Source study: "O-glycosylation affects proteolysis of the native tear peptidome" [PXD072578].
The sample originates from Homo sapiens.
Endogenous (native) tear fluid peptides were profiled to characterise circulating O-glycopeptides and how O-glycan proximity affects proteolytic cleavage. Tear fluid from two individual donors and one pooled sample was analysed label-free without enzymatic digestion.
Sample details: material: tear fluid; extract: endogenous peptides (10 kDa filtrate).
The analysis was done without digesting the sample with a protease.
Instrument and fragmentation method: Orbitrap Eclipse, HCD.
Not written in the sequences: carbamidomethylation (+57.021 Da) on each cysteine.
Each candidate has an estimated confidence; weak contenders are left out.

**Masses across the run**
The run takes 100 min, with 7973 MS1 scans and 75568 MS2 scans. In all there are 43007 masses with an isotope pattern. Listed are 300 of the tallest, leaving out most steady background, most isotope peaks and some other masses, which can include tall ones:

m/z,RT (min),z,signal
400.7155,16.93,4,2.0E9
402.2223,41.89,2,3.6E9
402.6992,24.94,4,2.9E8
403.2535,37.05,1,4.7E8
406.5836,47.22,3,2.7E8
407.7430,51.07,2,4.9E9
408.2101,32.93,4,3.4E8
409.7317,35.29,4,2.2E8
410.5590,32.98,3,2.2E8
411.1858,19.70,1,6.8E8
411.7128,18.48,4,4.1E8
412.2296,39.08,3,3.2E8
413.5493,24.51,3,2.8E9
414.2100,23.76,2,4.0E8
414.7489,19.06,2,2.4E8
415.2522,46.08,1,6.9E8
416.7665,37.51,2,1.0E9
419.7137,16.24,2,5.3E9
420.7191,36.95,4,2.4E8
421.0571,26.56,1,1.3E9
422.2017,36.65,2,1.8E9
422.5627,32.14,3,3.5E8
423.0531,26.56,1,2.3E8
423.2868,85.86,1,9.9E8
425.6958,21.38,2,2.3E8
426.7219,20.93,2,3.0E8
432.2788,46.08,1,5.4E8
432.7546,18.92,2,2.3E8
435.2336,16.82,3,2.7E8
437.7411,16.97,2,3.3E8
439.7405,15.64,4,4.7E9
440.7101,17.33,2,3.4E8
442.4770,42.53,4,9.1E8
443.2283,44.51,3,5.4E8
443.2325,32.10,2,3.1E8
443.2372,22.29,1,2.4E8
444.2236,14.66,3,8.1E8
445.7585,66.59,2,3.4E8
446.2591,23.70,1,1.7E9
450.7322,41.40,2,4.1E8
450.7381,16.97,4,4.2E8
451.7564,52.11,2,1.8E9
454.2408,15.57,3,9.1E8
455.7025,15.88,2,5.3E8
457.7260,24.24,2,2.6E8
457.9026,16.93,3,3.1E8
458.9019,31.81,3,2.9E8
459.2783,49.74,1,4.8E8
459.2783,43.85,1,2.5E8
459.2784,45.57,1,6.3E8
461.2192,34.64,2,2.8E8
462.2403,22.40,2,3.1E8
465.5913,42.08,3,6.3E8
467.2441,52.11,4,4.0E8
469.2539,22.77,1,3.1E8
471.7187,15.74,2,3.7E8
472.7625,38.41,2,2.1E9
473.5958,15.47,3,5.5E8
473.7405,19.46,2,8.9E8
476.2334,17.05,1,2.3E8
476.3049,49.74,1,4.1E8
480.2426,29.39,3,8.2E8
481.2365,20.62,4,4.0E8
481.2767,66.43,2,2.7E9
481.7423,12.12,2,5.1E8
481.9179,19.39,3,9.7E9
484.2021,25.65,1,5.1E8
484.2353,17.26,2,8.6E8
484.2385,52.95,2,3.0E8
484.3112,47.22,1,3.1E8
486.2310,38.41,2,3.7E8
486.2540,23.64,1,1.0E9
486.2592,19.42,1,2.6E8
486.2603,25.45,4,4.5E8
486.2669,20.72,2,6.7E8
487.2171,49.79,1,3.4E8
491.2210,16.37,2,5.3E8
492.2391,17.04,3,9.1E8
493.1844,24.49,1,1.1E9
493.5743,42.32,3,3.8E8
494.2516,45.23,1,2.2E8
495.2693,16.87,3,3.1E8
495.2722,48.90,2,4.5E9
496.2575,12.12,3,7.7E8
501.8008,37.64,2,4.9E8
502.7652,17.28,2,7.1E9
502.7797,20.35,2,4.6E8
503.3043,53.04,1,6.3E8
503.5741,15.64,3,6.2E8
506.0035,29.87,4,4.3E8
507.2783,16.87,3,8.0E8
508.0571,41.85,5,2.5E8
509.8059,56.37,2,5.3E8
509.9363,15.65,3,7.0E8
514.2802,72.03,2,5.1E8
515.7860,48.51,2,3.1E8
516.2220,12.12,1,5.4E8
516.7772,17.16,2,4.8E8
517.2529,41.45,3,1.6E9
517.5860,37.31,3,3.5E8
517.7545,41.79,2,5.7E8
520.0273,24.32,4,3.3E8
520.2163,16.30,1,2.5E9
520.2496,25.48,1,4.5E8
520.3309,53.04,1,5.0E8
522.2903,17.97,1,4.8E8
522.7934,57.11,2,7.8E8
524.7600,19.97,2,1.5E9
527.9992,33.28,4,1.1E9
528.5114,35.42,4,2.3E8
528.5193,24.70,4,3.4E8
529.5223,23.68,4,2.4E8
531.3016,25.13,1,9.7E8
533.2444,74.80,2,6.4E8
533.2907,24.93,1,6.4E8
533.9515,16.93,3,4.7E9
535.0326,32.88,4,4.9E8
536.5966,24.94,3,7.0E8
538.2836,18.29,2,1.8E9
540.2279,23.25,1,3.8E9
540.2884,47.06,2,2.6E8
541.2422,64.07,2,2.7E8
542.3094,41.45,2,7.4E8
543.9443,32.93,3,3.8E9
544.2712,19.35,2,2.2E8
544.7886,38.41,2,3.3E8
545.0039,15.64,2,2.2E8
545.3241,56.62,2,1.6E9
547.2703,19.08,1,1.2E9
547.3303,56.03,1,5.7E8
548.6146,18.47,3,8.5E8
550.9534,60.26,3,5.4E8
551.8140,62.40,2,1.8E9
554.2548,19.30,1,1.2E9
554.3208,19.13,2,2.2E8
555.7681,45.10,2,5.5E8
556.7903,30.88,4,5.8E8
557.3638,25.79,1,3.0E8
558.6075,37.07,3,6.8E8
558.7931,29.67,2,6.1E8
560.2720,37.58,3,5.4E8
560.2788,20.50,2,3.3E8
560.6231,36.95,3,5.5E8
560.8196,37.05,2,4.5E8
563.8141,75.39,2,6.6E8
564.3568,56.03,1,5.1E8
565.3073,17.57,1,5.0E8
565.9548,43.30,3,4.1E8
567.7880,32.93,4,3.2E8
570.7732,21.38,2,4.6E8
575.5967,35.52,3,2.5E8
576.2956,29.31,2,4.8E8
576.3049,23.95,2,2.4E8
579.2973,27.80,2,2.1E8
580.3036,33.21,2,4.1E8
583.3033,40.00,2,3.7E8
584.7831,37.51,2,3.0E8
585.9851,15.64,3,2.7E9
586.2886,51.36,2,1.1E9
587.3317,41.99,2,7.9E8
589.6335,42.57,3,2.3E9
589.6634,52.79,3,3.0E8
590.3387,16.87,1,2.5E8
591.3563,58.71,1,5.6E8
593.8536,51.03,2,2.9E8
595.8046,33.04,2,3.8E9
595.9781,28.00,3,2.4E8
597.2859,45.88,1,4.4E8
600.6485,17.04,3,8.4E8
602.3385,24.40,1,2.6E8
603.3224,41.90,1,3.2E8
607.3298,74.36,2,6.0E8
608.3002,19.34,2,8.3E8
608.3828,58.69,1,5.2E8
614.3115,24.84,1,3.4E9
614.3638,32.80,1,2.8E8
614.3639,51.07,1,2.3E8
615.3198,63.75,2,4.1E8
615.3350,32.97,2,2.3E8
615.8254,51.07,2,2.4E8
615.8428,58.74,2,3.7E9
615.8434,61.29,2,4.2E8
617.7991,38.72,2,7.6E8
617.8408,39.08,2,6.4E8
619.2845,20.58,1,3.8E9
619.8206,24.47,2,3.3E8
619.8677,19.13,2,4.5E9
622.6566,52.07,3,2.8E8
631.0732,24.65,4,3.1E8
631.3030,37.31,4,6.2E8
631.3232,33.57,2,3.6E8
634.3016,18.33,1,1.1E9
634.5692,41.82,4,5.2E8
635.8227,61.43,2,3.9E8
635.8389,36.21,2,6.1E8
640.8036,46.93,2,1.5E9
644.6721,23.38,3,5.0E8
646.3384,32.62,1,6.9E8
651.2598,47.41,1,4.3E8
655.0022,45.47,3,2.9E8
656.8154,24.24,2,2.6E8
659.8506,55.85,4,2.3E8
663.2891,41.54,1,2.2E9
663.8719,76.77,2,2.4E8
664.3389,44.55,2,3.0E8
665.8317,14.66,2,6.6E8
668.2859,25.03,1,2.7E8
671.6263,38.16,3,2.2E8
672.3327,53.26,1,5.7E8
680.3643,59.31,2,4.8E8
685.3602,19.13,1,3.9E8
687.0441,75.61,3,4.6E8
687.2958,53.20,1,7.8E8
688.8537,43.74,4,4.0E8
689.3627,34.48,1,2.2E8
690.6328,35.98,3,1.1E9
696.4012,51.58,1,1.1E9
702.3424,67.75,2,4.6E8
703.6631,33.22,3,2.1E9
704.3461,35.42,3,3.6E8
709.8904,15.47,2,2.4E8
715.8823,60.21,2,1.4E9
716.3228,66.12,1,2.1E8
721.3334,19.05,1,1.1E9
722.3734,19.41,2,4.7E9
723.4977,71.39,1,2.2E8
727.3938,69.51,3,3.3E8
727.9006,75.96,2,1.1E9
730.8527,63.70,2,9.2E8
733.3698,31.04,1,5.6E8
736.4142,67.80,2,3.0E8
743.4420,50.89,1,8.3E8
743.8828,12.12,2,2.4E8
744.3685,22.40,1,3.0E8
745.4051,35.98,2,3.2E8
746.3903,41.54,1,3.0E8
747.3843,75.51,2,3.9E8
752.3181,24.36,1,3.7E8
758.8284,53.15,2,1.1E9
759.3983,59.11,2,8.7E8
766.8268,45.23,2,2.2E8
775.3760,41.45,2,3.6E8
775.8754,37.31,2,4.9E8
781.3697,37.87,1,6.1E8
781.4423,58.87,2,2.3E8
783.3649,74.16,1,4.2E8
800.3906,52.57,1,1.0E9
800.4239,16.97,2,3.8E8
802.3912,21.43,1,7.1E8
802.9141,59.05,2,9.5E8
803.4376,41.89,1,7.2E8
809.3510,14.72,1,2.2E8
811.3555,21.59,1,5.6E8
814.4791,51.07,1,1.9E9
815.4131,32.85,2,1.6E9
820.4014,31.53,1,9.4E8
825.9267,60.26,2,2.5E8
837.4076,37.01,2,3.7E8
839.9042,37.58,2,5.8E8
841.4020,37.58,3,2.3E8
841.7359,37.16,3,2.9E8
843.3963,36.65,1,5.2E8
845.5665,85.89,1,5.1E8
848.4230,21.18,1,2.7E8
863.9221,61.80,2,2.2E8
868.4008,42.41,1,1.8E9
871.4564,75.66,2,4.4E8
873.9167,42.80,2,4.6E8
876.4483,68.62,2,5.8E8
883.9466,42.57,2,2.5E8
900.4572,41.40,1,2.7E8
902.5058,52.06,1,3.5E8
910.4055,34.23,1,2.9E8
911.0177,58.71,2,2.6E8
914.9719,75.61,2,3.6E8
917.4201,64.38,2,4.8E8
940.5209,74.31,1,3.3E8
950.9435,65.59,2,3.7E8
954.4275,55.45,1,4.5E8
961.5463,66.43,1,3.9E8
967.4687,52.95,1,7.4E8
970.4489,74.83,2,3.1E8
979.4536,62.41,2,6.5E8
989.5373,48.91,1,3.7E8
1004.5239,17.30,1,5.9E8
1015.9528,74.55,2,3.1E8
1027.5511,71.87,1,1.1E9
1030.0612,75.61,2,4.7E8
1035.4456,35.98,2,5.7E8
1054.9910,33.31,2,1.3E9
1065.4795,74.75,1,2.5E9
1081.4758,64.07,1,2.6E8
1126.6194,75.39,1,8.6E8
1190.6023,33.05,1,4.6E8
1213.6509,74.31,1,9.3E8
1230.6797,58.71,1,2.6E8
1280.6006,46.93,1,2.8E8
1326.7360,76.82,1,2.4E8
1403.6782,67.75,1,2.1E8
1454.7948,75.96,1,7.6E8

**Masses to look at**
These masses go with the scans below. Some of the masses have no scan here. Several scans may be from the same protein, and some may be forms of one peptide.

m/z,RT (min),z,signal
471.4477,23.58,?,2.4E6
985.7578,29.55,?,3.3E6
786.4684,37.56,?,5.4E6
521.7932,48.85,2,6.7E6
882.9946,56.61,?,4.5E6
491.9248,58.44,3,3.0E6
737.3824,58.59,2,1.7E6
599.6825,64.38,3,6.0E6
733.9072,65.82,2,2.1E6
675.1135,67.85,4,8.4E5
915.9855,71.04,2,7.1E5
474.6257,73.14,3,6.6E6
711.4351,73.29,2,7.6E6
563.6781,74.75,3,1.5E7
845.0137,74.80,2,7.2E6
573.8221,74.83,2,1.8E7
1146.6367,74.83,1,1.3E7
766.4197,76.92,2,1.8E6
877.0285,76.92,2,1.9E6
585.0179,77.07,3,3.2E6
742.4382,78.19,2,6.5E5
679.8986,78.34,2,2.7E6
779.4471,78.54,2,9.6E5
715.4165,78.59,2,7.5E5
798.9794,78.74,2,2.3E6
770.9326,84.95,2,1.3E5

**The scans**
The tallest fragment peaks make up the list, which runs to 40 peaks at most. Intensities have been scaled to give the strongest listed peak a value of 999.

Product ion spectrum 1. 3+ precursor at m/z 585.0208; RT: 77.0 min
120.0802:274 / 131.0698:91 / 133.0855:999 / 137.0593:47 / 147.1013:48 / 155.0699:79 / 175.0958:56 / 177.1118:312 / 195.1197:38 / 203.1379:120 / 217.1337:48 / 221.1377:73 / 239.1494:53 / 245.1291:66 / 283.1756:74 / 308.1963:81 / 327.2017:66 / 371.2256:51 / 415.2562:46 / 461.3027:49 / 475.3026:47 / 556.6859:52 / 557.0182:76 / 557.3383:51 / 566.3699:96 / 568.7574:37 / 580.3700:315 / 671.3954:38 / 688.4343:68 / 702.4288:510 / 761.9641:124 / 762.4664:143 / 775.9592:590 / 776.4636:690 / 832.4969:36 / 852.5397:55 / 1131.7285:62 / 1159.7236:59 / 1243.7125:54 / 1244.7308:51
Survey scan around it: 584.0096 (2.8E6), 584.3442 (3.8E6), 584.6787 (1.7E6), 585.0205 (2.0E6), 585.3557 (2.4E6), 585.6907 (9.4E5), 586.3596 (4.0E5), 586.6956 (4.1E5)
Potential peptides:
- RILKPPFPPIPFFLA: 90%
Protein: Opiorphin prepropeptide (OPRPN, Q99935)
Annotated peaks: 776.4636 b(13)^2 M+1, 775.9592 b(13)^2, 702.4288 b(12)^2, 580.3700 b(10)^2, 120.0802 imm(F), 203.1379 y(2), 308.1963 int(PPI), 688.4343 b(6)-NH3, 1131.7285 a(10), 1159.7236 b(10), 852.5397 b(7), 475.3026 b(8)^2, 832.4969 b(14)^2

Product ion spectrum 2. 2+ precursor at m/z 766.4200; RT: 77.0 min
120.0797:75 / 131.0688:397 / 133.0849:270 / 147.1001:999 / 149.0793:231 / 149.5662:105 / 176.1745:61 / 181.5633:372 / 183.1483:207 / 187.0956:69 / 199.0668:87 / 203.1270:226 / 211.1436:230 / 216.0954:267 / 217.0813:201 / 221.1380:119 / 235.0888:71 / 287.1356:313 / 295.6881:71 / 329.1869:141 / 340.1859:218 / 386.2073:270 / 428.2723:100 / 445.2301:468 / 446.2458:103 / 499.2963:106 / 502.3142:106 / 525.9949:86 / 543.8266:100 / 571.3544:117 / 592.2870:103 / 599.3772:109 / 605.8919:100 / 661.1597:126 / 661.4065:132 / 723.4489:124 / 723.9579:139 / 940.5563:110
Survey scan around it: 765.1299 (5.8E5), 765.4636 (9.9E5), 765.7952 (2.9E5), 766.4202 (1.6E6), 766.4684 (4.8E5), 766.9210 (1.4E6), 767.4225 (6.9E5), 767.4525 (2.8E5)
Potential peptides:
- SQAVILSQLFPLES: 99%
Protein: Opiorphin prepropeptide (OPRPN, Q99935)
Annotated peaks: 445.2301 y(4), 287.1356 b(3), 386.2073 b(4), 216.0954 b(2), 340.1859 int(PLE), 217.0813 y(2)-H2O, 940.5563 b(9), 499.2963 b(5), 592.2870 y(5), 120.0797 imm(F), 235.0888 y(2)

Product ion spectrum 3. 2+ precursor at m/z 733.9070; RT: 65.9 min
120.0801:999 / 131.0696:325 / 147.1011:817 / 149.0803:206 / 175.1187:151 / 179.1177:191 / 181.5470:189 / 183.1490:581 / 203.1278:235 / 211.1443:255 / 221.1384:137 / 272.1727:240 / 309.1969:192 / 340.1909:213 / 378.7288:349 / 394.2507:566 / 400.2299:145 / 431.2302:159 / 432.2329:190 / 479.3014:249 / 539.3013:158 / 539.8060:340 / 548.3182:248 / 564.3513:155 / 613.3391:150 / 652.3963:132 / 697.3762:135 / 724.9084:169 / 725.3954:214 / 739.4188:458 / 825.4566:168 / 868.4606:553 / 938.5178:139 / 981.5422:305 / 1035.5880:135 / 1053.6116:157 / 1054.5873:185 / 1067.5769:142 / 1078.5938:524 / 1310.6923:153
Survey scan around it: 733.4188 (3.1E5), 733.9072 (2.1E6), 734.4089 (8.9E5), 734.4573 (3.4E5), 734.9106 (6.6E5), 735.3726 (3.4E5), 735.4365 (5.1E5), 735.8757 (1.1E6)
Potential peptides:
- (pyro)-QLFPLESIRQPR: 90%
Protein: Opiorphin prepropeptide (OPRPN, Q99935)
Annotated peaks: 120.0801 imm(F), 183.1490 int(PL-CO), 868.4606 y(7)-NH3, 1078.5938 y(9)-NH3, 739.4188 y(6)-NH3, 378.7288 y(6)^2, 539.8060 y(9)-NH3^2, 981.5422 y(8)-NH3, 211.1443 int(PL), 548.3182 y(9)^2, 272.1727 y(2), 725.3954 p-NH3^2, 724.9084 p-H2O^2, 539.3013 y(4)-NH3, 175.1187 y(1), 613.3391 y(10)-NH3^2, 400.2299 y(3), 1067.5769 b(9), 652.3963 y(5)-NH3

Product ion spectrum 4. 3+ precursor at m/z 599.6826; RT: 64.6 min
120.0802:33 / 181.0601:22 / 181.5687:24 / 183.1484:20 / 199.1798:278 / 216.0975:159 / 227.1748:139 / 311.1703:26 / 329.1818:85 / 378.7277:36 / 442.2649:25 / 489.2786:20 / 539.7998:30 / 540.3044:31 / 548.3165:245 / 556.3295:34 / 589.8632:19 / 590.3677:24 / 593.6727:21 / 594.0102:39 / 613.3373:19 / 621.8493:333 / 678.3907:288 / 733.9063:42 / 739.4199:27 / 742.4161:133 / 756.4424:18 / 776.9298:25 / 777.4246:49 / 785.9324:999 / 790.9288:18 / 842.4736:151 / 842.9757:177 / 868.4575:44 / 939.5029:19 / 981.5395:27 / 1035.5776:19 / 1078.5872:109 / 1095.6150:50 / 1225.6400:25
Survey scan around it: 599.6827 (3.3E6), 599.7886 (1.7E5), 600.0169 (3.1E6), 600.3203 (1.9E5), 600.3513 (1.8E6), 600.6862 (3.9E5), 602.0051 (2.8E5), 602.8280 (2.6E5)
Potential peptides:
- ILSQLFPLESIRQPR: 99%
Protein: Opiorphin prepropeptide (OPRPN, Q99935)
Annotated peaks: 785.9324 y(13)^2, 621.8493 y(10)^2, 678.3907 y(11)^2, 199.1798 a(2), 548.3165 y(9)^2, 842.9757 y(14)^2 M+1, 216.0975 int(SQ), 842.4736 y(14)^2, 227.1748 b(2), 742.4161 y(12)^2, 1078.5872 y(9)-NH3, 329.1818 int(LSQ), 1095.6150 y(9), 777.4246 y(13)-NH3^2, 868.4575 y(7)-NH3, 733.9063 y(12)-NH3^2, 594.0102 p-NH3^3, 378.7277 y(6)^2, 556.3295 y(4), 120.0802 imm(F), 540.3044 int(PLESI), 539.7998 y(9)-NH3^2, 739.4199 y(6)-NH3, 981.5395 y(8)-NH3, 311.1703 int(LSQ-H2O), 442.2649 b(4), 776.9298 y(13)-H2O^2, 593.6727 p-H2O^3, 613.3373 y(10)-NH3^2, 756.4424 y(6)

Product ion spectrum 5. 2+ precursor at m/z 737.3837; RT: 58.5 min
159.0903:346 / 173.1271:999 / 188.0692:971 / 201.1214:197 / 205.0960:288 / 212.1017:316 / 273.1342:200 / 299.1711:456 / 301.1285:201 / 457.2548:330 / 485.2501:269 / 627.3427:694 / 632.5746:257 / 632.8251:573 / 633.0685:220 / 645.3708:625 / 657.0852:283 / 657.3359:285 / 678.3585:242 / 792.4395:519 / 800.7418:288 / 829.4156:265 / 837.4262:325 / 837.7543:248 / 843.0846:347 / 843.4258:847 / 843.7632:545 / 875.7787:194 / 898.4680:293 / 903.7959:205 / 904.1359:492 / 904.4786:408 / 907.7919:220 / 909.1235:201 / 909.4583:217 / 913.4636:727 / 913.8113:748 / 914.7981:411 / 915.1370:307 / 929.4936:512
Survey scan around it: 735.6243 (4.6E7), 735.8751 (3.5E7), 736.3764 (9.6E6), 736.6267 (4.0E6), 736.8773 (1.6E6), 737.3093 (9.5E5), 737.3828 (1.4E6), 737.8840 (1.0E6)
Potential peptides:
- GYPNLHFPLRPY: 90%
Protein: Opiorphin prepropeptide (OPRPN, Q99935)
Annotated peaks: 627.3427 y(10)^2, 645.3708 y(5), 792.4395 y(6), 929.4936 y(7)

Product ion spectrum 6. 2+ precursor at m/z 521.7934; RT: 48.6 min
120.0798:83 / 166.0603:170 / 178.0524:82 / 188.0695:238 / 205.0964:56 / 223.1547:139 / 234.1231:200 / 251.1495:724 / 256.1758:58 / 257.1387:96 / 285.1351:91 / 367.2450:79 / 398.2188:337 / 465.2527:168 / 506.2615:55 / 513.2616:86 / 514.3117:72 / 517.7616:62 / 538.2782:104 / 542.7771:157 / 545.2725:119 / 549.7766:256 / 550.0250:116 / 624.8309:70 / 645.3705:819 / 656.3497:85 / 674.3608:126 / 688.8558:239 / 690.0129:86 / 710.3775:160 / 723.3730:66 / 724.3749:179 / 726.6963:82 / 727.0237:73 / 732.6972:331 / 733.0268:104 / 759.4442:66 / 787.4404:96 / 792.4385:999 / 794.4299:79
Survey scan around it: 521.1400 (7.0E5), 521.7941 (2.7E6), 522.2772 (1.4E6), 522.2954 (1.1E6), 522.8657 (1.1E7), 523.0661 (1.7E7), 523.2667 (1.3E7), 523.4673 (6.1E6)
Potential peptides:
- LHFPLRPY: 80%
Protein: Opiorphin prepropeptide (OPRPN, Q99935), if the peptide is right
Annotated peaks: 792.4385 y(6), 645.3705 y(5), 251.1495 b(2), 398.2188 b(3), 465.2527 y(7)^2, 223.1547 a(2), 257.1387 int(HF-CO), 285.1351 int(HF), 120.0798 imm(F), 367.2450 int(PLR), 514.3117 int(FPLR)

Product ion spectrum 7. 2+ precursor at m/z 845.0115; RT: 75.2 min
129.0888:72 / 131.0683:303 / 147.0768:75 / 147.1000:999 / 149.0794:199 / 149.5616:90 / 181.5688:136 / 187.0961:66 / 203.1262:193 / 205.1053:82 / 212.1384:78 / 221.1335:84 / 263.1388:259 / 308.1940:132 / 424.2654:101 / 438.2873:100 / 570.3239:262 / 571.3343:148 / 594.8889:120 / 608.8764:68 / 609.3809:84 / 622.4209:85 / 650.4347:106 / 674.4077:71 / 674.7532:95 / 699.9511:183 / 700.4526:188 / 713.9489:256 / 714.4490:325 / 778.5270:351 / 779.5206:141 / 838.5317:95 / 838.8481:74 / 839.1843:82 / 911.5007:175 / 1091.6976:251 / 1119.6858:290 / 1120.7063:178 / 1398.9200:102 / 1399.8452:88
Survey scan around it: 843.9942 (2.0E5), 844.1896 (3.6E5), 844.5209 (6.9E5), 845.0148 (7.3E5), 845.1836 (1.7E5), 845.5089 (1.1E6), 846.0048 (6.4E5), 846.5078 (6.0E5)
Potential peptides:
- GPIRILKPPFPPIPF: 99%
Protein: Opiorphin prepropeptide (OPRPN, Q99935)
Annotated peaks: 778.5270 b(7), 714.4490 b(13)^2 M+1, 1119.6858 b(10), 570.3239 y(5), 263.1388 y(2), 713.9489 b(13)^2, 911.5007 y(8), 308.1940 int(PPI), 650.4347 b(6), 424.2654 b(4), 438.2873 b(8)^2, 609.3809 b(11)^2 M+1, 608.8764 b(11)^2

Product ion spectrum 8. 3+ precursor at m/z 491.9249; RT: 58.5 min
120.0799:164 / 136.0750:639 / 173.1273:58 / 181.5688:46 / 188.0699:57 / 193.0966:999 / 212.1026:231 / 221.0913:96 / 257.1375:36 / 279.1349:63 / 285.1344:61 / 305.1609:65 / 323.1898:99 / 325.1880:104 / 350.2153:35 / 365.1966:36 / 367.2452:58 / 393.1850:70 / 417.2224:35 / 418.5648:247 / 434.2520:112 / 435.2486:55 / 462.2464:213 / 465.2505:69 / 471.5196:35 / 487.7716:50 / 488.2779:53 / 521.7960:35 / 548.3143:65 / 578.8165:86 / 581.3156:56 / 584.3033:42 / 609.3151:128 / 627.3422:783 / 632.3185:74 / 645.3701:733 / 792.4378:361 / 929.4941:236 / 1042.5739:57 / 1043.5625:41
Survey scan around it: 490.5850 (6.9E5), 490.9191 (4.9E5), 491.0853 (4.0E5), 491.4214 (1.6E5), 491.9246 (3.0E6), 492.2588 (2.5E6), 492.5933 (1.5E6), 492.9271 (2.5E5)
The same neutral mass as scan 5, in a different charge state and at about the same time. Recurring here: scan 5's y(5), y(6), y(7) and y(10)^2.
Potential peptides:
- GYPNLHFPLRPY: 99%
Protein: Opiorphin prepropeptide (OPRPN, Q99935)
Annotated peaks: 193.0966 a(2), 627.3422 y(10)^2, 645.3701 y(5), 136.0750 imm(Y), 792.4378 y(6), 418.5648 y(10)^3, 929.4941 y(7), 212.1026 int(PN), 462.2464 int(PNLH), 120.0799 imm(F), 609.3151 int(PNLHF), 325.1880 int(PNL), 323.1898 y(5)^2, 221.0913 b(2), 578.8165 y(9)^2, 465.2505 y(7)^2, 548.3143 y(4), 279.1349 y(2), 285.1344 int(HF), 367.2452 int(PLR), 1042.5739 y(8), 257.1375 int(HF-CO), 521.7960 y(8)^2, 417.2224 y(3)-H2O

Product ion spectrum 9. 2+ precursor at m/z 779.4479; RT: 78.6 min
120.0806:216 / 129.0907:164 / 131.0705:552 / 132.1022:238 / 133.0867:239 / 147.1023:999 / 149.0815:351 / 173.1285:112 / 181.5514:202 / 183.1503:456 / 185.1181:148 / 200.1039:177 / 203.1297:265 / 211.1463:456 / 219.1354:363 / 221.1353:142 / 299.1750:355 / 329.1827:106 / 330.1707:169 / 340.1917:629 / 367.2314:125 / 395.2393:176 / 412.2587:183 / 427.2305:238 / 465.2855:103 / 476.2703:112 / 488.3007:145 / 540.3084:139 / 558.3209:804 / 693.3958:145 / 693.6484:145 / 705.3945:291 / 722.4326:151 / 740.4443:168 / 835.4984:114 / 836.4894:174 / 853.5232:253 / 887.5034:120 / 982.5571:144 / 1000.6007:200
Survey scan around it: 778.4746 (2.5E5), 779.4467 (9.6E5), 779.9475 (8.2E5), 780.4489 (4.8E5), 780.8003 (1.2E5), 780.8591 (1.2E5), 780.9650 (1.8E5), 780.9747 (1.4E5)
Potential peptides:
- QAVILSQLFPLESI: 99%
Protein: Opiorphin prepropeptide (OPRPN, Q99935)
Annotated peaks: 558.3209 y(5), 340.1917 int(PLE), 211.1463 int(PL), 183.1503 int(PL-CO), 219.1354 y(2), 299.1750 b(3), 705.3945 y(6), 853.5232 b(8), 132.1022 y(1), 120.0806 imm(F), 1000.6007 b(9), 412.2587 b(4), 200.1039 b(2), 395.2393 b(4)-NH3, 836.4894 b(8)-NH3, 330.1707 y(3)-H2O, 740.4443 b(7), 722.4326 b(7)-H2O, 982.5571 b(9)-H2O, 540.3084 y(5)-H2O, 835.4984 b(8)-H2O, 329.1827 int(LSQ)

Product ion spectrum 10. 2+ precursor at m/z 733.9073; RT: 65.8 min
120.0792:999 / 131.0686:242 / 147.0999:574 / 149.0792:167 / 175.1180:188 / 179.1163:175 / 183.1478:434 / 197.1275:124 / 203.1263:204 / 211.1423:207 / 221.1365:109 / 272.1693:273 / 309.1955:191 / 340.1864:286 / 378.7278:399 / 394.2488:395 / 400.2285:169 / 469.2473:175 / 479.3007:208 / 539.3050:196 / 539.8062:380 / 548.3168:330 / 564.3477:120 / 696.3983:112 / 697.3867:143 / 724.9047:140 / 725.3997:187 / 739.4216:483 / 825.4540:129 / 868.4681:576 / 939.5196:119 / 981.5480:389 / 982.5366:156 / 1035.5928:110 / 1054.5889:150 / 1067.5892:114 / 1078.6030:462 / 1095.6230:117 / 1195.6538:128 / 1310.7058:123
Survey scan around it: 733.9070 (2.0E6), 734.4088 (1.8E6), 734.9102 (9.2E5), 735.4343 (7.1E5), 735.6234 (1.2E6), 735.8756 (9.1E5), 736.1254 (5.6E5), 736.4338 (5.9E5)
Same precursor as scan 3 and at about the same time. The peaks in common include scan 3's b(9), y(1), y(2), y(3), y(6)^2 and y(9)^2.
Potential peptides:
- (pyro)-QLFPLESIRQPR: 99%
Protein: Opiorphin prepropeptide (OPRPN, Q99935)
Annotated peaks: 120.0792 imm(F), 868.4681 y(7)-NH3, 739.4216 y(6)-NH3, 1078.6030 y(9)-NH3, 183.1478 int(PL-CO), 378.7278 y(6)^2, 981.5480 y(8)-NH3, 539.8062 y(9)-NH3^2, 548.3168 y(9)^2, 340.1864 int(PLE), 272.1693 y(2), 211.1423 int(PL), 539.3050 y(4)-NH3, 175.1180 y(1), 725.3997 p-NH3^2, 469.2473 b(4), 400.2285 y(3), 724.9047 p-H2O^2, 1195.6538 b(10), 197.1275 a(2), 1095.6230 y(9), 1067.5892 b(9)

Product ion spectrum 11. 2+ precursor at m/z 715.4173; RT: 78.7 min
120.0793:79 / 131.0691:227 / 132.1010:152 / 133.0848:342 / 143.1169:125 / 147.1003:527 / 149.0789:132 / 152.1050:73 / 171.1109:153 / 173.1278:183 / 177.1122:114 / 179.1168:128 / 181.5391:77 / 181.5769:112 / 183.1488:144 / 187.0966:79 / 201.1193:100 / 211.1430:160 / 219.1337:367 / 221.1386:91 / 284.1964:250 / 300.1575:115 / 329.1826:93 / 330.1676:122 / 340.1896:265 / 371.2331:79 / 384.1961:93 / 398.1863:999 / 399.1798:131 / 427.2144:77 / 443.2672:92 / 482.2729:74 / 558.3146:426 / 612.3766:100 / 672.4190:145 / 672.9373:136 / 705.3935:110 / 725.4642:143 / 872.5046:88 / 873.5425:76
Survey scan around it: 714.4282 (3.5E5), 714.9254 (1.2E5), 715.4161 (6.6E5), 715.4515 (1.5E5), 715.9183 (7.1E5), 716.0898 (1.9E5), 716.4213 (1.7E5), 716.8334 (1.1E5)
Against scan 9, this peptide measures about 128.06 Da lighter. Recurring here: that scan's y(1), y(2), y(5) and y(6). Moved by the same mass: that scan's b(3) to 171.1109 (b(2) here), b(4) to 284.1964 (b(3) here), b(7) to 612.3766 (b(6) here), b(8) to 725.4642 (b(7) here).
Potential peptides:
- AVILSQLFPLESI: 99%
Protein: Opiorphin prepropeptide (OPRPN, Q99935)
Annotated peaks: 558.3146 y(5), 219.1337 y(2), 340.1896 int(PLE), 284.1964 b(3), 171.1109 b(2), 132.1010 y(1), 725.4642 b(7), 143.1169 a(2), 330.1676 y(3)-H2O, 705.3935 y(6), 612.3766 b(6), 329.1826 int(LSQ), 120.0793 imm(F)

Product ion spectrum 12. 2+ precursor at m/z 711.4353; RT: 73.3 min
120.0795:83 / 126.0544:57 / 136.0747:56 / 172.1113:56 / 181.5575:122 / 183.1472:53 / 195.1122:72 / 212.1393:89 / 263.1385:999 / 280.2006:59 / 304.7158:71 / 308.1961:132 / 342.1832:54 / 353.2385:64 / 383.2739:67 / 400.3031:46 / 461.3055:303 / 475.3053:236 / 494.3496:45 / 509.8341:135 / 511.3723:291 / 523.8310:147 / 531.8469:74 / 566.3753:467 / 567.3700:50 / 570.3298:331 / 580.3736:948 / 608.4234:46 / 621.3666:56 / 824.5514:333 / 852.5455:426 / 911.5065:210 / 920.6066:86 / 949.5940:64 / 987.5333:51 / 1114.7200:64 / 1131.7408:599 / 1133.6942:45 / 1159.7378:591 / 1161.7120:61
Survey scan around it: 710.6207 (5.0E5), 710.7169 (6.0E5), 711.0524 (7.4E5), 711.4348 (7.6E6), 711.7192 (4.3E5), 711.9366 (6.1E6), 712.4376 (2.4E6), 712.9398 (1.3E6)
Against scan 7, the neutral mass is about 267.15 Da lighter. Shared peaks include scan 7's y(2), y(5) and y(8). Moved by the same mass, divided by the ion's charge: scan 7's b(6) to 383.2739 (b(3) here), b(7) to 511.3723 (b(4) here), b(10) to 852.5455 (b(7) here), b(11)^2 to 475.3053 (b(8)^2 here), b(13)^2 to 580.3736 (b(10)^2 here).
Potential peptides:
- RILKPPFPPIPF: 99%
Protein: Opiorphin prepropeptide (OPRPN, Q99935)
Annotated peaks: 263.1385 y(2), 580.3736 b(10)^2, 1131.7408 a(10), 1159.7378 b(10), 852.5455 b(7), 824.5514 a(7), 570.3298 y(5), 511.3723 b(4), 475.3053 b(8)^2, 911.5065 y(8), 523.8310 b(9)^2, 308.1961 int(PPI), 120.0795 imm(F), 195.1122 int(PP), 383.2739 b(3), 353.2385 b(6)^2, 949.5940 b(8), 342.1832 int(PPF), 608.4234 b(5), 494.3496 b(4)-NH3

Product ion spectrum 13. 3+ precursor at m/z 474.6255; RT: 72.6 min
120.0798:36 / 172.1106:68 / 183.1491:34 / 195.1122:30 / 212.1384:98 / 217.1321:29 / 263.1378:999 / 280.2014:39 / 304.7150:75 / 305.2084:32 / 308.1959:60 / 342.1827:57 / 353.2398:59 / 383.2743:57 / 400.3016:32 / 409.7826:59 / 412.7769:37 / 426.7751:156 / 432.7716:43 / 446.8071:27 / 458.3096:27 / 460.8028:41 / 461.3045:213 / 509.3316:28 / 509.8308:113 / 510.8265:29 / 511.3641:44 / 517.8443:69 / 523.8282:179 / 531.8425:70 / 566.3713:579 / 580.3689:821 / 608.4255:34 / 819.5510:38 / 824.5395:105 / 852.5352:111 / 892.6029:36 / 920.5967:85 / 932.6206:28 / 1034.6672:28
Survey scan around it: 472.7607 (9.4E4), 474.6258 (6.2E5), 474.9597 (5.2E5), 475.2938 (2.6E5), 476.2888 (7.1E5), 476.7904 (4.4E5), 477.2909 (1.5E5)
The same neutral mass as scan 12, at another charge. The peaks in common include that scan's b(3), b(4), b(5), b(6)^2, b(7), b(9)^2, b(10)^2 and y(2).
Potential peptides:
- RILKPPFPPIPF: 99%
Protein: Opiorphin prepropeptide (OPRPN, Q99935)
Annotated peaks: 263.1378 y(2), 580.3689 b(10)^2, 523.8282 b(9)^2, 426.7751 b(7)^2, 852.5352 b(7), 304.7150 b(5)^2, 308.1959 int(PPI), 353.2398 b(6)^2, 383.2743 b(3), 342.1827 int(PPF), 511.3641 b(4), 120.0798 imm(F), 608.4255 b(5), 195.1122 int(PP)

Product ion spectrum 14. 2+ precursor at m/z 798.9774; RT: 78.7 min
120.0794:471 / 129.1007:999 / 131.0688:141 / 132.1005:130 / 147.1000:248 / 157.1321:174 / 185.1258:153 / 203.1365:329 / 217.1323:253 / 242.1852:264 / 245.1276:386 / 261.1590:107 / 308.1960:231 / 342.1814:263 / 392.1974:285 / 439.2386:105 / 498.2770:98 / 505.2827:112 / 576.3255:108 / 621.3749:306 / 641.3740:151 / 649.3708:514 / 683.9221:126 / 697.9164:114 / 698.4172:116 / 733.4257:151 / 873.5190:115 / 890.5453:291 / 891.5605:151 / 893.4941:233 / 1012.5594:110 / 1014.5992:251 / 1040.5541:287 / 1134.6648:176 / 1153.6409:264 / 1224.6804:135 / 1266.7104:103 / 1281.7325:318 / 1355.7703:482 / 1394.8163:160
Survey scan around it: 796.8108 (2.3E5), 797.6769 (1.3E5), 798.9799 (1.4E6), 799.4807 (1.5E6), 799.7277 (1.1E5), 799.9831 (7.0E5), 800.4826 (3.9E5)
Potential peptides:
- LKPPFPPIPFFLAI: 99%
Protein: Opiorphin prepropeptide (OPRPN, Q99935)
Annotated peaks: 649.3708 int(PPFPPI), 1355.7703 y(12), 120.0794 imm(F), 203.1365 y(2), 1281.7325 b(11), 890.5453 b(8), 392.1974 int(PFF), 242.1852 b(2), 342.1814 int(PPF), 1014.5992 y(9), 308.1960 int(PPI), 1134.6648 b(10), 1394.8163 b(12), 185.1258 y(2)-H2O, 641.3740 b(11)^2, 733.4257 b(13)^2, 132.1005 y(1), 698.4172 b(12)^2 M+1, 873.5190 b(8)-NH3, 697.9164 b(12)^2

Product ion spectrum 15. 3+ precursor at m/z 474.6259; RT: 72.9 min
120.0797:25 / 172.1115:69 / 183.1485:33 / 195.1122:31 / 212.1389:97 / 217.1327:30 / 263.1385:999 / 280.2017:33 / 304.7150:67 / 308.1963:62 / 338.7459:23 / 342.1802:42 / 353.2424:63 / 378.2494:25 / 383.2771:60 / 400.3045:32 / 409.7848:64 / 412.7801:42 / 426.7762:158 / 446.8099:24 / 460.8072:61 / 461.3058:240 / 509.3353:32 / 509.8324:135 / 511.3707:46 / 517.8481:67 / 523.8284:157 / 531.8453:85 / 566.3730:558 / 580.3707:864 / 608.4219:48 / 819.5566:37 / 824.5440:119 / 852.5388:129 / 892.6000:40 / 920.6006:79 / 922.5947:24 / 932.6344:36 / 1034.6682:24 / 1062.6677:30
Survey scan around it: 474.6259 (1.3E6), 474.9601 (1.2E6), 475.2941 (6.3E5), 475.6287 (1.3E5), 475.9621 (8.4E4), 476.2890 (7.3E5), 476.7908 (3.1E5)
Same neutral mass as scan 12, in a different charge state and at about the same time. Shared peaks include that scan's b(3), b(4), b(5), b(6)^2, b(7), b(9)^2, b(10)^2 and y(2).
Potential peptides:
- RILKPPFPPIPF: 99%
Protein: Opiorphin prepropeptide (OPRPN, Q99935)
Annotated peaks: 263.1385 y(2), 580.3707 b(10)^2, 426.7762 b(7)^2, 523.8284 b(9)^2, 852.5388 b(7), 824.5440 a(7), 304.7150 b(5)^2, 353.2424 b(6)^2, 308.1963 int(PPI), 383.2771 b(3), 608.4219 b(5), 511.3707 b(4), 342.1802 int(PPF), 195.1122 int(PP), 120.0797 imm(F)

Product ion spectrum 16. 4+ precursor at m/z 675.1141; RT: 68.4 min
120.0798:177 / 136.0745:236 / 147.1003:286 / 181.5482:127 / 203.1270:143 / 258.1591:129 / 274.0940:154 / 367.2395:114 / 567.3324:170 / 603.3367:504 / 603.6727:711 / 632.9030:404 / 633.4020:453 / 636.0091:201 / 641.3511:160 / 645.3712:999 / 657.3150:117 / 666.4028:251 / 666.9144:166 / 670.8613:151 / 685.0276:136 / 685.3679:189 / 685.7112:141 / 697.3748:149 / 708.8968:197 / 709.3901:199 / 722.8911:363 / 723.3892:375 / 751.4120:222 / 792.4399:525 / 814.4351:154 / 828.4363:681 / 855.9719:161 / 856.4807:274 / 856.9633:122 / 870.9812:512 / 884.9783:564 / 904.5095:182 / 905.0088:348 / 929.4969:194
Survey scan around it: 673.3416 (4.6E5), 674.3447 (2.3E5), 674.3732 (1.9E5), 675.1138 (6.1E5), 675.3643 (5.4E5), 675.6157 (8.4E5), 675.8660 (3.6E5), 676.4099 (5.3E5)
Relative to scan 8, the neutral mass is about 1223.67 Da heavier. Shared peaks include scan 8's y(5), y(6) and y(7).
Potential peptides:
- ESIRQPRLFPGYPNLHFPLRPY: 90%
Protein: Opiorphin prepropeptide (OPRPN, Q99935)
Annotated peaks: 645.3712 y(5), 828.4363 b(14)^2, 884.9783 b(15)^2, 792.4399 y(6), 723.3892 b(12)^2 M+1, 722.8911 b(12)^2, 136.0745 imm(Y), 636.0091 b(16)^3, 929.4969 y(7), 685.3679 b(17)^3 M+1, 120.0798 imm(F), 641.3511 b(11)^2, 670.8613 p-NH3^4, 685.0276 b(17)^3

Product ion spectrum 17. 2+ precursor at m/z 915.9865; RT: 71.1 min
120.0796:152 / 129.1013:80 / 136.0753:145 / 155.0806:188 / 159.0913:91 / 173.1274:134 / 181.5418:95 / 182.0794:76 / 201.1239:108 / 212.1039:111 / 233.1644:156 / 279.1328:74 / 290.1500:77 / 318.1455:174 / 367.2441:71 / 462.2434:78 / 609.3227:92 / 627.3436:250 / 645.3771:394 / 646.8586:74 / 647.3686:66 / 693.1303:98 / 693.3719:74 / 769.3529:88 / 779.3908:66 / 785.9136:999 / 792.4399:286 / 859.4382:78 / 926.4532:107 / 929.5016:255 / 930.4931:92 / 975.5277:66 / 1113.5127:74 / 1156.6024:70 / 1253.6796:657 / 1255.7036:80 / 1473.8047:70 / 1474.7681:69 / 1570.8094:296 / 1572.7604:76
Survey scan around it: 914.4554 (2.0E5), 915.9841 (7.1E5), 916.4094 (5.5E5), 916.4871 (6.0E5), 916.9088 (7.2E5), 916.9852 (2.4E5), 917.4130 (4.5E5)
Against scan 8, this peptide measures about 357.21 Da heavier. The peaks in common include that scan's y(2), y(5), y(6), y(7) and y(10)^2.
Potential peptides:
- LFPGYPNLHFPLRPY: 99%
Protein: Opiorphin prepropeptide (OPRPN, Q99935)
Annotated peaks: 785.9136 y(13)^2, 1253.6796 y(10), 645.3771 y(5), 1570.8094 y(13), 792.4399 y(6), 929.5016 y(7), 627.3436 y(10)^2, 155.0806 int(PG), 318.1455 int(PGY), 233.1644 a(2), 120.0796 imm(F), 136.0753 imm(Y), 212.1039 int(PN), 859.4382 y(14)^2, 462.2434 int(PNLH), 182.0794 y(1), 279.1328 y(2), 367.2441 int(PLR)

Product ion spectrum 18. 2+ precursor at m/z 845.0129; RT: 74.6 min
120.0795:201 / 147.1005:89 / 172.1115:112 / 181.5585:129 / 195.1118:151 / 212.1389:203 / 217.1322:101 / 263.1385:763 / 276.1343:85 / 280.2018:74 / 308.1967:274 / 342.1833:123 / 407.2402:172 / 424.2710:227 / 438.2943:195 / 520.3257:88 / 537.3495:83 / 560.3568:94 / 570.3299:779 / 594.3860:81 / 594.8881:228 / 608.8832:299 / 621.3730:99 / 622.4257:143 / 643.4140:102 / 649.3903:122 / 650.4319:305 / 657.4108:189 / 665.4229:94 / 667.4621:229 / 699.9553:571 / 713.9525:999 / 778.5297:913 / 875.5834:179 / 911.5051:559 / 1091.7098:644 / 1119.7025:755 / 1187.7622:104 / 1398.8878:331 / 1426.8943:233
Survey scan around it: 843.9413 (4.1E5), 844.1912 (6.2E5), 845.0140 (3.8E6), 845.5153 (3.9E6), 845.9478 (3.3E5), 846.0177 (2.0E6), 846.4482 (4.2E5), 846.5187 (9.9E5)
Same precursor as scan 7. The peaks in common include that scan's b(7), b(8)^2, b(10), b(11)^2, b(13)^2, y(2), y(5) and y(8).
Potential peptides:
- GPIRILKPPFPPIPF: 99%
Protein: Opiorphin prepropeptide (OPRPN, Q99935)
Annotated peaks: 713.9525 b(13)^2, 778.5297 b(7), 570.3299 y(5), 263.1385 y(2), 1119.7025 b(10), 1091.7098 a(10), 911.5051 y(8), 650.4319 b(6), 608.8832 b(11)^2, 308.1967 int(PPI), 1426.8943 b(13), 424.2710 b(4), 120.0795 imm(F), 438.2943 b(8)^2, 657.4108 b(12)^2, 875.5834 b(8), 407.2402 b(4)-NH3, 195.1118 int(PP), 342.1833 int(PPF), 560.3568 b(10)^2, 520.3257 b(5)-NH3, 537.3495 b(5)

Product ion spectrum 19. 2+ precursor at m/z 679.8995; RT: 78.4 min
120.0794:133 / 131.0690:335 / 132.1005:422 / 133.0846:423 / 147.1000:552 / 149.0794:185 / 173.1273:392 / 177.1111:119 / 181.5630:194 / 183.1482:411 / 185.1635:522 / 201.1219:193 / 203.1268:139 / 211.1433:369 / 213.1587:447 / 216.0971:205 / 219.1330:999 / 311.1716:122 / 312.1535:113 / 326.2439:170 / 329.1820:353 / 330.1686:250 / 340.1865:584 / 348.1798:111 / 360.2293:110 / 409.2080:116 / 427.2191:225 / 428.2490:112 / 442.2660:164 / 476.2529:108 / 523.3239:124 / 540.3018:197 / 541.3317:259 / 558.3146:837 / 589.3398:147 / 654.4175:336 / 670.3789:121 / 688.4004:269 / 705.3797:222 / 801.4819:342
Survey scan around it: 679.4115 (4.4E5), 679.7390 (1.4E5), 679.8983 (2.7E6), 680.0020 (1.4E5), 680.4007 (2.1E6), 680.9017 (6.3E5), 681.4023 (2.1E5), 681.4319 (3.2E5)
Compared with scan 11, this peptide measures about 71.04 Da lighter. Recurring here: scan 11's y(1), y(2), y(5) and y(6). Shifted by that mass: that scan's b(3) to 213.1587 (b(2) here), b(6) to 541.3317 (b(5) here), b(7) to 654.4175 (b(6) here).
Potential peptides:
- VILSQLFPLESI: 99%
Protein: Opiorphin prepropeptide (OPRPN, Q99935)
Annotated peaks: 219.1330 y(2), 558.3146 y(5), 340.1865 int(PLE), 185.1635 a(2), 213.1587 b(2), 132.1005 y(1), 183.1482 int(PL-CO), 211.1433 int(PL), 329.1820 int(LSQ), 801.4819 b(7), 654.4175 b(6), 541.3317 b(5), 330.1686 y(3)-H2O, 427.2191 int(PLES), 705.3797 y(6), 216.0971 int(SQ), 540.3018 y(5)-H2O, 201.1219 y(2)-H2O, 326.2439 b(3), 442.2660 int(ILSQ), 120.0794 imm(F), 523.3239 b(5)-H2O, 311.1716 int(LSQ-H2O), 348.1798 y(3)

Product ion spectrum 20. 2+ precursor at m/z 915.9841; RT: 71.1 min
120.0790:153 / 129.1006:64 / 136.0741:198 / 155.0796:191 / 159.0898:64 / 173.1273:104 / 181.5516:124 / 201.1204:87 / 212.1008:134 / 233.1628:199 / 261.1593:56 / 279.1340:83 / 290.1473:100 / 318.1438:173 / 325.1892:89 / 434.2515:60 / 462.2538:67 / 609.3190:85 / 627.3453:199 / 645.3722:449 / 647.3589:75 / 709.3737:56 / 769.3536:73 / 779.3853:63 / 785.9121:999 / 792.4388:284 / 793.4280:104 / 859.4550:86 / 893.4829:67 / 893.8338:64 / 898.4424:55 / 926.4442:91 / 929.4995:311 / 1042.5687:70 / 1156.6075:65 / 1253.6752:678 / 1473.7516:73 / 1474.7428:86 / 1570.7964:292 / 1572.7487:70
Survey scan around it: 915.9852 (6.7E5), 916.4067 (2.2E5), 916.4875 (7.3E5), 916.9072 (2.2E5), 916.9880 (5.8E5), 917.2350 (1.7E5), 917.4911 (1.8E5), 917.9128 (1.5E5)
The same precursor as scan 17 and at about the same time. Shared peaks include that scan's y(5), y(6), y(7), y(10), y(10)^2, y(13), y(13)^2 and y(14)^2.
Potential peptides:
- LFPGYPNLHFPLRPY: 99%
Protein: Opiorphin prepropeptide (OPRPN, Q99935)
Annotated peaks: 785.9121 y(13)^2, 1253.6752 y(10), 645.3722 y(5), 929.4995 y(7), 1570.7964 y(13), 792.4388 y(6), 233.1628 a(2), 627.3453 y(10)^2, 136.0741 imm(Y), 155.0796 int(PG), 318.1438 int(PGY), 120.0790 imm(F), 212.1008 int(PN), 325.1892 int(PNL), 1474.7428 y(12) M+1, 859.4550 y(14)^2, 279.1340 y(2), 1473.7516 y(12), 1042.5687 y(8), 261.1593 b(2)

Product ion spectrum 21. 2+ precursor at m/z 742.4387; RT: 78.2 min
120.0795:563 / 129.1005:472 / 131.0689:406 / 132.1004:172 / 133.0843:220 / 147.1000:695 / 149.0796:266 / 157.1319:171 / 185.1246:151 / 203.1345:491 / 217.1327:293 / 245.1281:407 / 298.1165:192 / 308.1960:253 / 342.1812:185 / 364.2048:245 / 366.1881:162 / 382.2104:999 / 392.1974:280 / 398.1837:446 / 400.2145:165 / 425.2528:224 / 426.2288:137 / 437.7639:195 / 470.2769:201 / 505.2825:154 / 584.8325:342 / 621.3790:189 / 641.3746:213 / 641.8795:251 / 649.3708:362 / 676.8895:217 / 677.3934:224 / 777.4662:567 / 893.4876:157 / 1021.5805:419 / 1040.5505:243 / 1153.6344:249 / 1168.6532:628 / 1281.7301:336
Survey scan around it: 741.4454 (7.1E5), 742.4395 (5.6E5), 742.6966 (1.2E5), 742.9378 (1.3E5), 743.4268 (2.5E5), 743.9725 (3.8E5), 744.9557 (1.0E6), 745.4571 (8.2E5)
Against scan 14, this peptide measures about 113.08 Da lighter. Shared peaks include that scan's y(1). Moved by the same mass, divided by the ion's charge: scan 14's b(8) to 777.4662 (b(7) here), b(10) to 1021.5805 (b(9) here), b(11) to 1168.6532 (b(10) here), b(11)^2 to 584.8325 (b(10)^2 here), b(12) to 1281.7301 (b(11) here).
Potential peptides:
- KPPFPPIPFFLAI: 98%
Protein: Opiorphin prepropeptide (OPRPN, Q99935)
Annotated peaks: 1168.6532 b(10), 777.4662 b(7), 120.0795 imm(F), 1021.5805 b(9), 649.3708 int(PPFPPI), 584.8325 b(10)^2, 1281.7301 b(11), 392.1974 int(PFF), 308.1960 int(PPI), 641.8795 b(11)^2 M+1, 677.3934 b(12)^2 M+1, 676.8895 b(12)^2, 641.3746 b(11)^2, 470.2769 b(4), 437.7639 b(8)^2, 342.1812 int(PPF), 132.1004 y(1), 505.2825 int(IPFF)

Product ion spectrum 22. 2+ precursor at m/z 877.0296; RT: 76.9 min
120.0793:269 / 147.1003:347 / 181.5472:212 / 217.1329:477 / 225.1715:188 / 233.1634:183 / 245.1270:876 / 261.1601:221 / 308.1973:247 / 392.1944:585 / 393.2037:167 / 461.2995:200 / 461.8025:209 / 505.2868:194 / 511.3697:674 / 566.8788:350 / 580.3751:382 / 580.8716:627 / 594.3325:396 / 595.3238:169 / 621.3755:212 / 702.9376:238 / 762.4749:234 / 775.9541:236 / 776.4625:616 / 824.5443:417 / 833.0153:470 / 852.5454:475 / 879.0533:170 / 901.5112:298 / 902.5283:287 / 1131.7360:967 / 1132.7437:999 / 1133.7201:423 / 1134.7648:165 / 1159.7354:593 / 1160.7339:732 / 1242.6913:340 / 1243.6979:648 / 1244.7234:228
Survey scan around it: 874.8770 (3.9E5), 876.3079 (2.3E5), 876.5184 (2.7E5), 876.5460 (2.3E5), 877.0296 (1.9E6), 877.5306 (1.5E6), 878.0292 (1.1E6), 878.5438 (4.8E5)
The same neutral mass as scan 1, in a different charge state and at about the same time. Recurring here: that scan's b(7), b(10), b(10)^2 and b(13)^2.
Potential peptides:
- RILKPPFPPIPFFLA: 90%
Protein: Opiorphin prepropeptide (OPRPN, Q99935)
Annotated peaks: 1132.7437 a(10) M+1, 1131.7360 a(10), 1160.7339 b(10) M+1, 511.3697 b(4), 1159.7354 b(10), 392.1944 int(PFF), 852.5454 b(7), 824.5443 a(7), 594.3325 y(5), 580.3751 b(10)^2, 1242.6913 y(11), 901.5112 y(8), 120.0793 imm(F), 308.1973 int(PPI), 775.9541 b(13)^2

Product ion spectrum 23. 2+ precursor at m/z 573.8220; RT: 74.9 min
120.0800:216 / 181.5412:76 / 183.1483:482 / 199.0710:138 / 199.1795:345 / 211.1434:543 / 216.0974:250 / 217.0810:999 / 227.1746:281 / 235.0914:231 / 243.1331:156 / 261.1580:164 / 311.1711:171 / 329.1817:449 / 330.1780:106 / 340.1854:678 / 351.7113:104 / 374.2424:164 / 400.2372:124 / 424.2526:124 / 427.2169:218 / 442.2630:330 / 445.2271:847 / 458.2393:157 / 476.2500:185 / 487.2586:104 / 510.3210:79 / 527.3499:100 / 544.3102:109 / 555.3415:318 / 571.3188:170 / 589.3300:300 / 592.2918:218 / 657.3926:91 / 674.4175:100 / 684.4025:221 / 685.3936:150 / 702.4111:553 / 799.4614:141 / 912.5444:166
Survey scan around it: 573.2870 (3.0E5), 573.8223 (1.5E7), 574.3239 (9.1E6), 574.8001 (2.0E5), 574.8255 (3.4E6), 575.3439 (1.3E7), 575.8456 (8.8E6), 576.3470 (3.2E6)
Compared with scan 2, the neutral mass is about 385.20 Da lighter. Recurring here: scan 2's y(2), y(4) and y(5).
Potential peptides:
- ILSQLFPLES: 99%
Protein: Opiorphin prepropeptide (OPRPN, Q99935)
Annotated peaks: 217.0810 y(2)-H2O, 445.2271 y(4), 340.1854 int(PLE), 702.4111 b(6), 211.1434 int(PL), 183.1483 int(PL-CO), 199.1795 a(2), 442.2630 b(4), 555.3415 b(5), 227.1746 b(2), 216.0974 int(SQ), 235.0914 y(2), 684.4025 b(6)-H2O, 592.2918 y(5), 427.2169 y(4)-H2O, 120.0800 imm(F), 912.5444 b(8), 261.1580 int(LF), 243.1331 int(LE), 685.3936 b(6)-NH3, 799.4614 b(7), 424.2526 b(4)-H2O, 527.3499 a(5), 674.4175 a(6)

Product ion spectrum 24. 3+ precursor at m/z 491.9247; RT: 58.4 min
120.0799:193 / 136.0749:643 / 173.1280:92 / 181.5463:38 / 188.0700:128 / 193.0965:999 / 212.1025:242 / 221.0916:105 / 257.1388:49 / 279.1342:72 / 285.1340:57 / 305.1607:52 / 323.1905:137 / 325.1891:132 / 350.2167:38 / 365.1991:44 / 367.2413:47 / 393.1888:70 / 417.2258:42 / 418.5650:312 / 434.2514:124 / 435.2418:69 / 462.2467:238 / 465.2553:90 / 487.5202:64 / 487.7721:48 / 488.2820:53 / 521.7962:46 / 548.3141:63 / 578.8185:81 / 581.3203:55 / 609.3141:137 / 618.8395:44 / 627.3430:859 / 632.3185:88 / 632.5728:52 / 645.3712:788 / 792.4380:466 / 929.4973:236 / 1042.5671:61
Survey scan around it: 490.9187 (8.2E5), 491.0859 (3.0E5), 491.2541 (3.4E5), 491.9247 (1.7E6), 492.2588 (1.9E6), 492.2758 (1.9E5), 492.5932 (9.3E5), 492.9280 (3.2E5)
Same neutral mass as scan 5, at another charge and at about the same time. The peaks in common include scan 5's y(5), y(6), y(7) and y(10)^2.
Potential peptides:
- GYPNLHFPLRPY: 99%
Protein: Opiorphin prepropeptide (OPRPN, Q99935)
Annotated peaks: 193.0965 a(2), 627.3430 y(10)^2, 645.3712 y(5), 136.0749 imm(Y), 792.4380 y(6), 418.5650 y(10)^3, 212.1025 int(PN), 462.2467 int(PNLH), 929.4973 y(7), 120.0799 imm(F), 609.3141 int(PNLHF), 323.1905 y(5)^2, 325.1891 int(PNL), 221.0916 b(2), 465.2553 y(7)^2, 578.8185 y(9)^2, 279.1342 y(2), 435.2418 y(3), 548.3141 y(4), 1042.5671 y(8), 285.1340 int(HF), 257.1388 int(HF-CO), 521.7962 y(8)^2, 618.8395 y(10)-NH3^2, 417.2258 y(3)-H2O

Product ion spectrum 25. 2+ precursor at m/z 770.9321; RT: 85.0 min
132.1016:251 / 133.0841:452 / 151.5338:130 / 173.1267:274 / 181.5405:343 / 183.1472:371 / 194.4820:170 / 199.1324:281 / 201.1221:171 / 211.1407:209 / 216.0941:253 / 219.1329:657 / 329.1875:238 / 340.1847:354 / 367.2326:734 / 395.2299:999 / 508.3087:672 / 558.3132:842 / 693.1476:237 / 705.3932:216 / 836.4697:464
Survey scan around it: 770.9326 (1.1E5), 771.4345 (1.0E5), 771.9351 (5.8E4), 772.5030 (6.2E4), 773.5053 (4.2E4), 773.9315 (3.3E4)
Relative to scan 9, this peptide measures about 17.03 Da lighter. Recurring here: scan 9's y(1), y(2), y(5) and y(6). Moved by the same mass: that scan's b(4) to 395.2299.
Potential peptides:
- (pyro)-QAVILSQLFPLESI: 90%
Protein: Opiorphin prepropeptide (OPRPN, Q99935)
Annotated peaks: 395.2299 b(4), 558.3132 y(5), 367.2326 a(4), 508.3087 b(5), 219.1329 y(2), 340.1847 int(PLE), 132.1016 y(1), 705.3932 y(6), 201.1221 y(2)-H2O

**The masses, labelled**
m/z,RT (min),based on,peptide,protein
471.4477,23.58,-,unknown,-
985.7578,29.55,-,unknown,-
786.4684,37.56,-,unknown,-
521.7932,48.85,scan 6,LHFPLRPY (uncertain),"OPRPN, if the peptide is right"
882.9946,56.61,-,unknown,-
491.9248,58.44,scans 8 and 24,GYPNLHFPLRPY,OPRPN
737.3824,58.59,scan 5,GYPNLHFPLRPY,OPRPN
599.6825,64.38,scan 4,ILSQLFPLESIRQPR,OPRPN
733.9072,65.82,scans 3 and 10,(pyro)-QLFPLESIRQPR,OPRPN
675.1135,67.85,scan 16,ESIRQPRLFPGYPNLHFPLRPY,OPRPN
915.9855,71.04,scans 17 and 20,LFPGYPNLHFPLRPY,OPRPN
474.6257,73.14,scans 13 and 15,RILKPPFPPIPF,OPRPN
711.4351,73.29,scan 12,RILKPPFPPIPF,OPRPN
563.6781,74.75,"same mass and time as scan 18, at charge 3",GPIRILKPPFPPIPF,OPRPN
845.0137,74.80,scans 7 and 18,GPIRILKPPFPPIPF,OPRPN
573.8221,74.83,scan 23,ILSQLFPLES,OPRPN
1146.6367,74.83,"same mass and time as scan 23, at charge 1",ILSQLFPLES,OPRPN
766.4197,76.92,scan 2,SQAVILSQLFPLES,OPRPN
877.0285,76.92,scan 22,RILKPPFPPIPFFLA,OPRPN
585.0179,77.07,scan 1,RILKPPFPPIPFFLA,OPRPN
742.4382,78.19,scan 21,KPPFPPIPFFLAI,OPRPN
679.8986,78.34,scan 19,VILSQLFPLESI,OPRPN
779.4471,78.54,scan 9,QAVILSQLFPLESI,OPRPN
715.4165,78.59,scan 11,AVILSQLFPLESI,OPRPN
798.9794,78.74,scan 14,LKPPFPPIPFFLAI,OPRPN
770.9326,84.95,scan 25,(pyro)-QAVILSQLFPLESI,OPRPN

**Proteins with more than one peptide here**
- Scans 1, 2, 3, 4, 5, 7, 8, 9, 10, 11, 12, 13, 14, 15, 16, 17, 18, 19, 20, 21, 22, 23, 24 and 25: 15 peptides of Opiorphin prepropeptide (OPRPN, Q99935). These scans cover residues 79-112 and 115-133 of its 248 residues. Scan 6 may belong here too.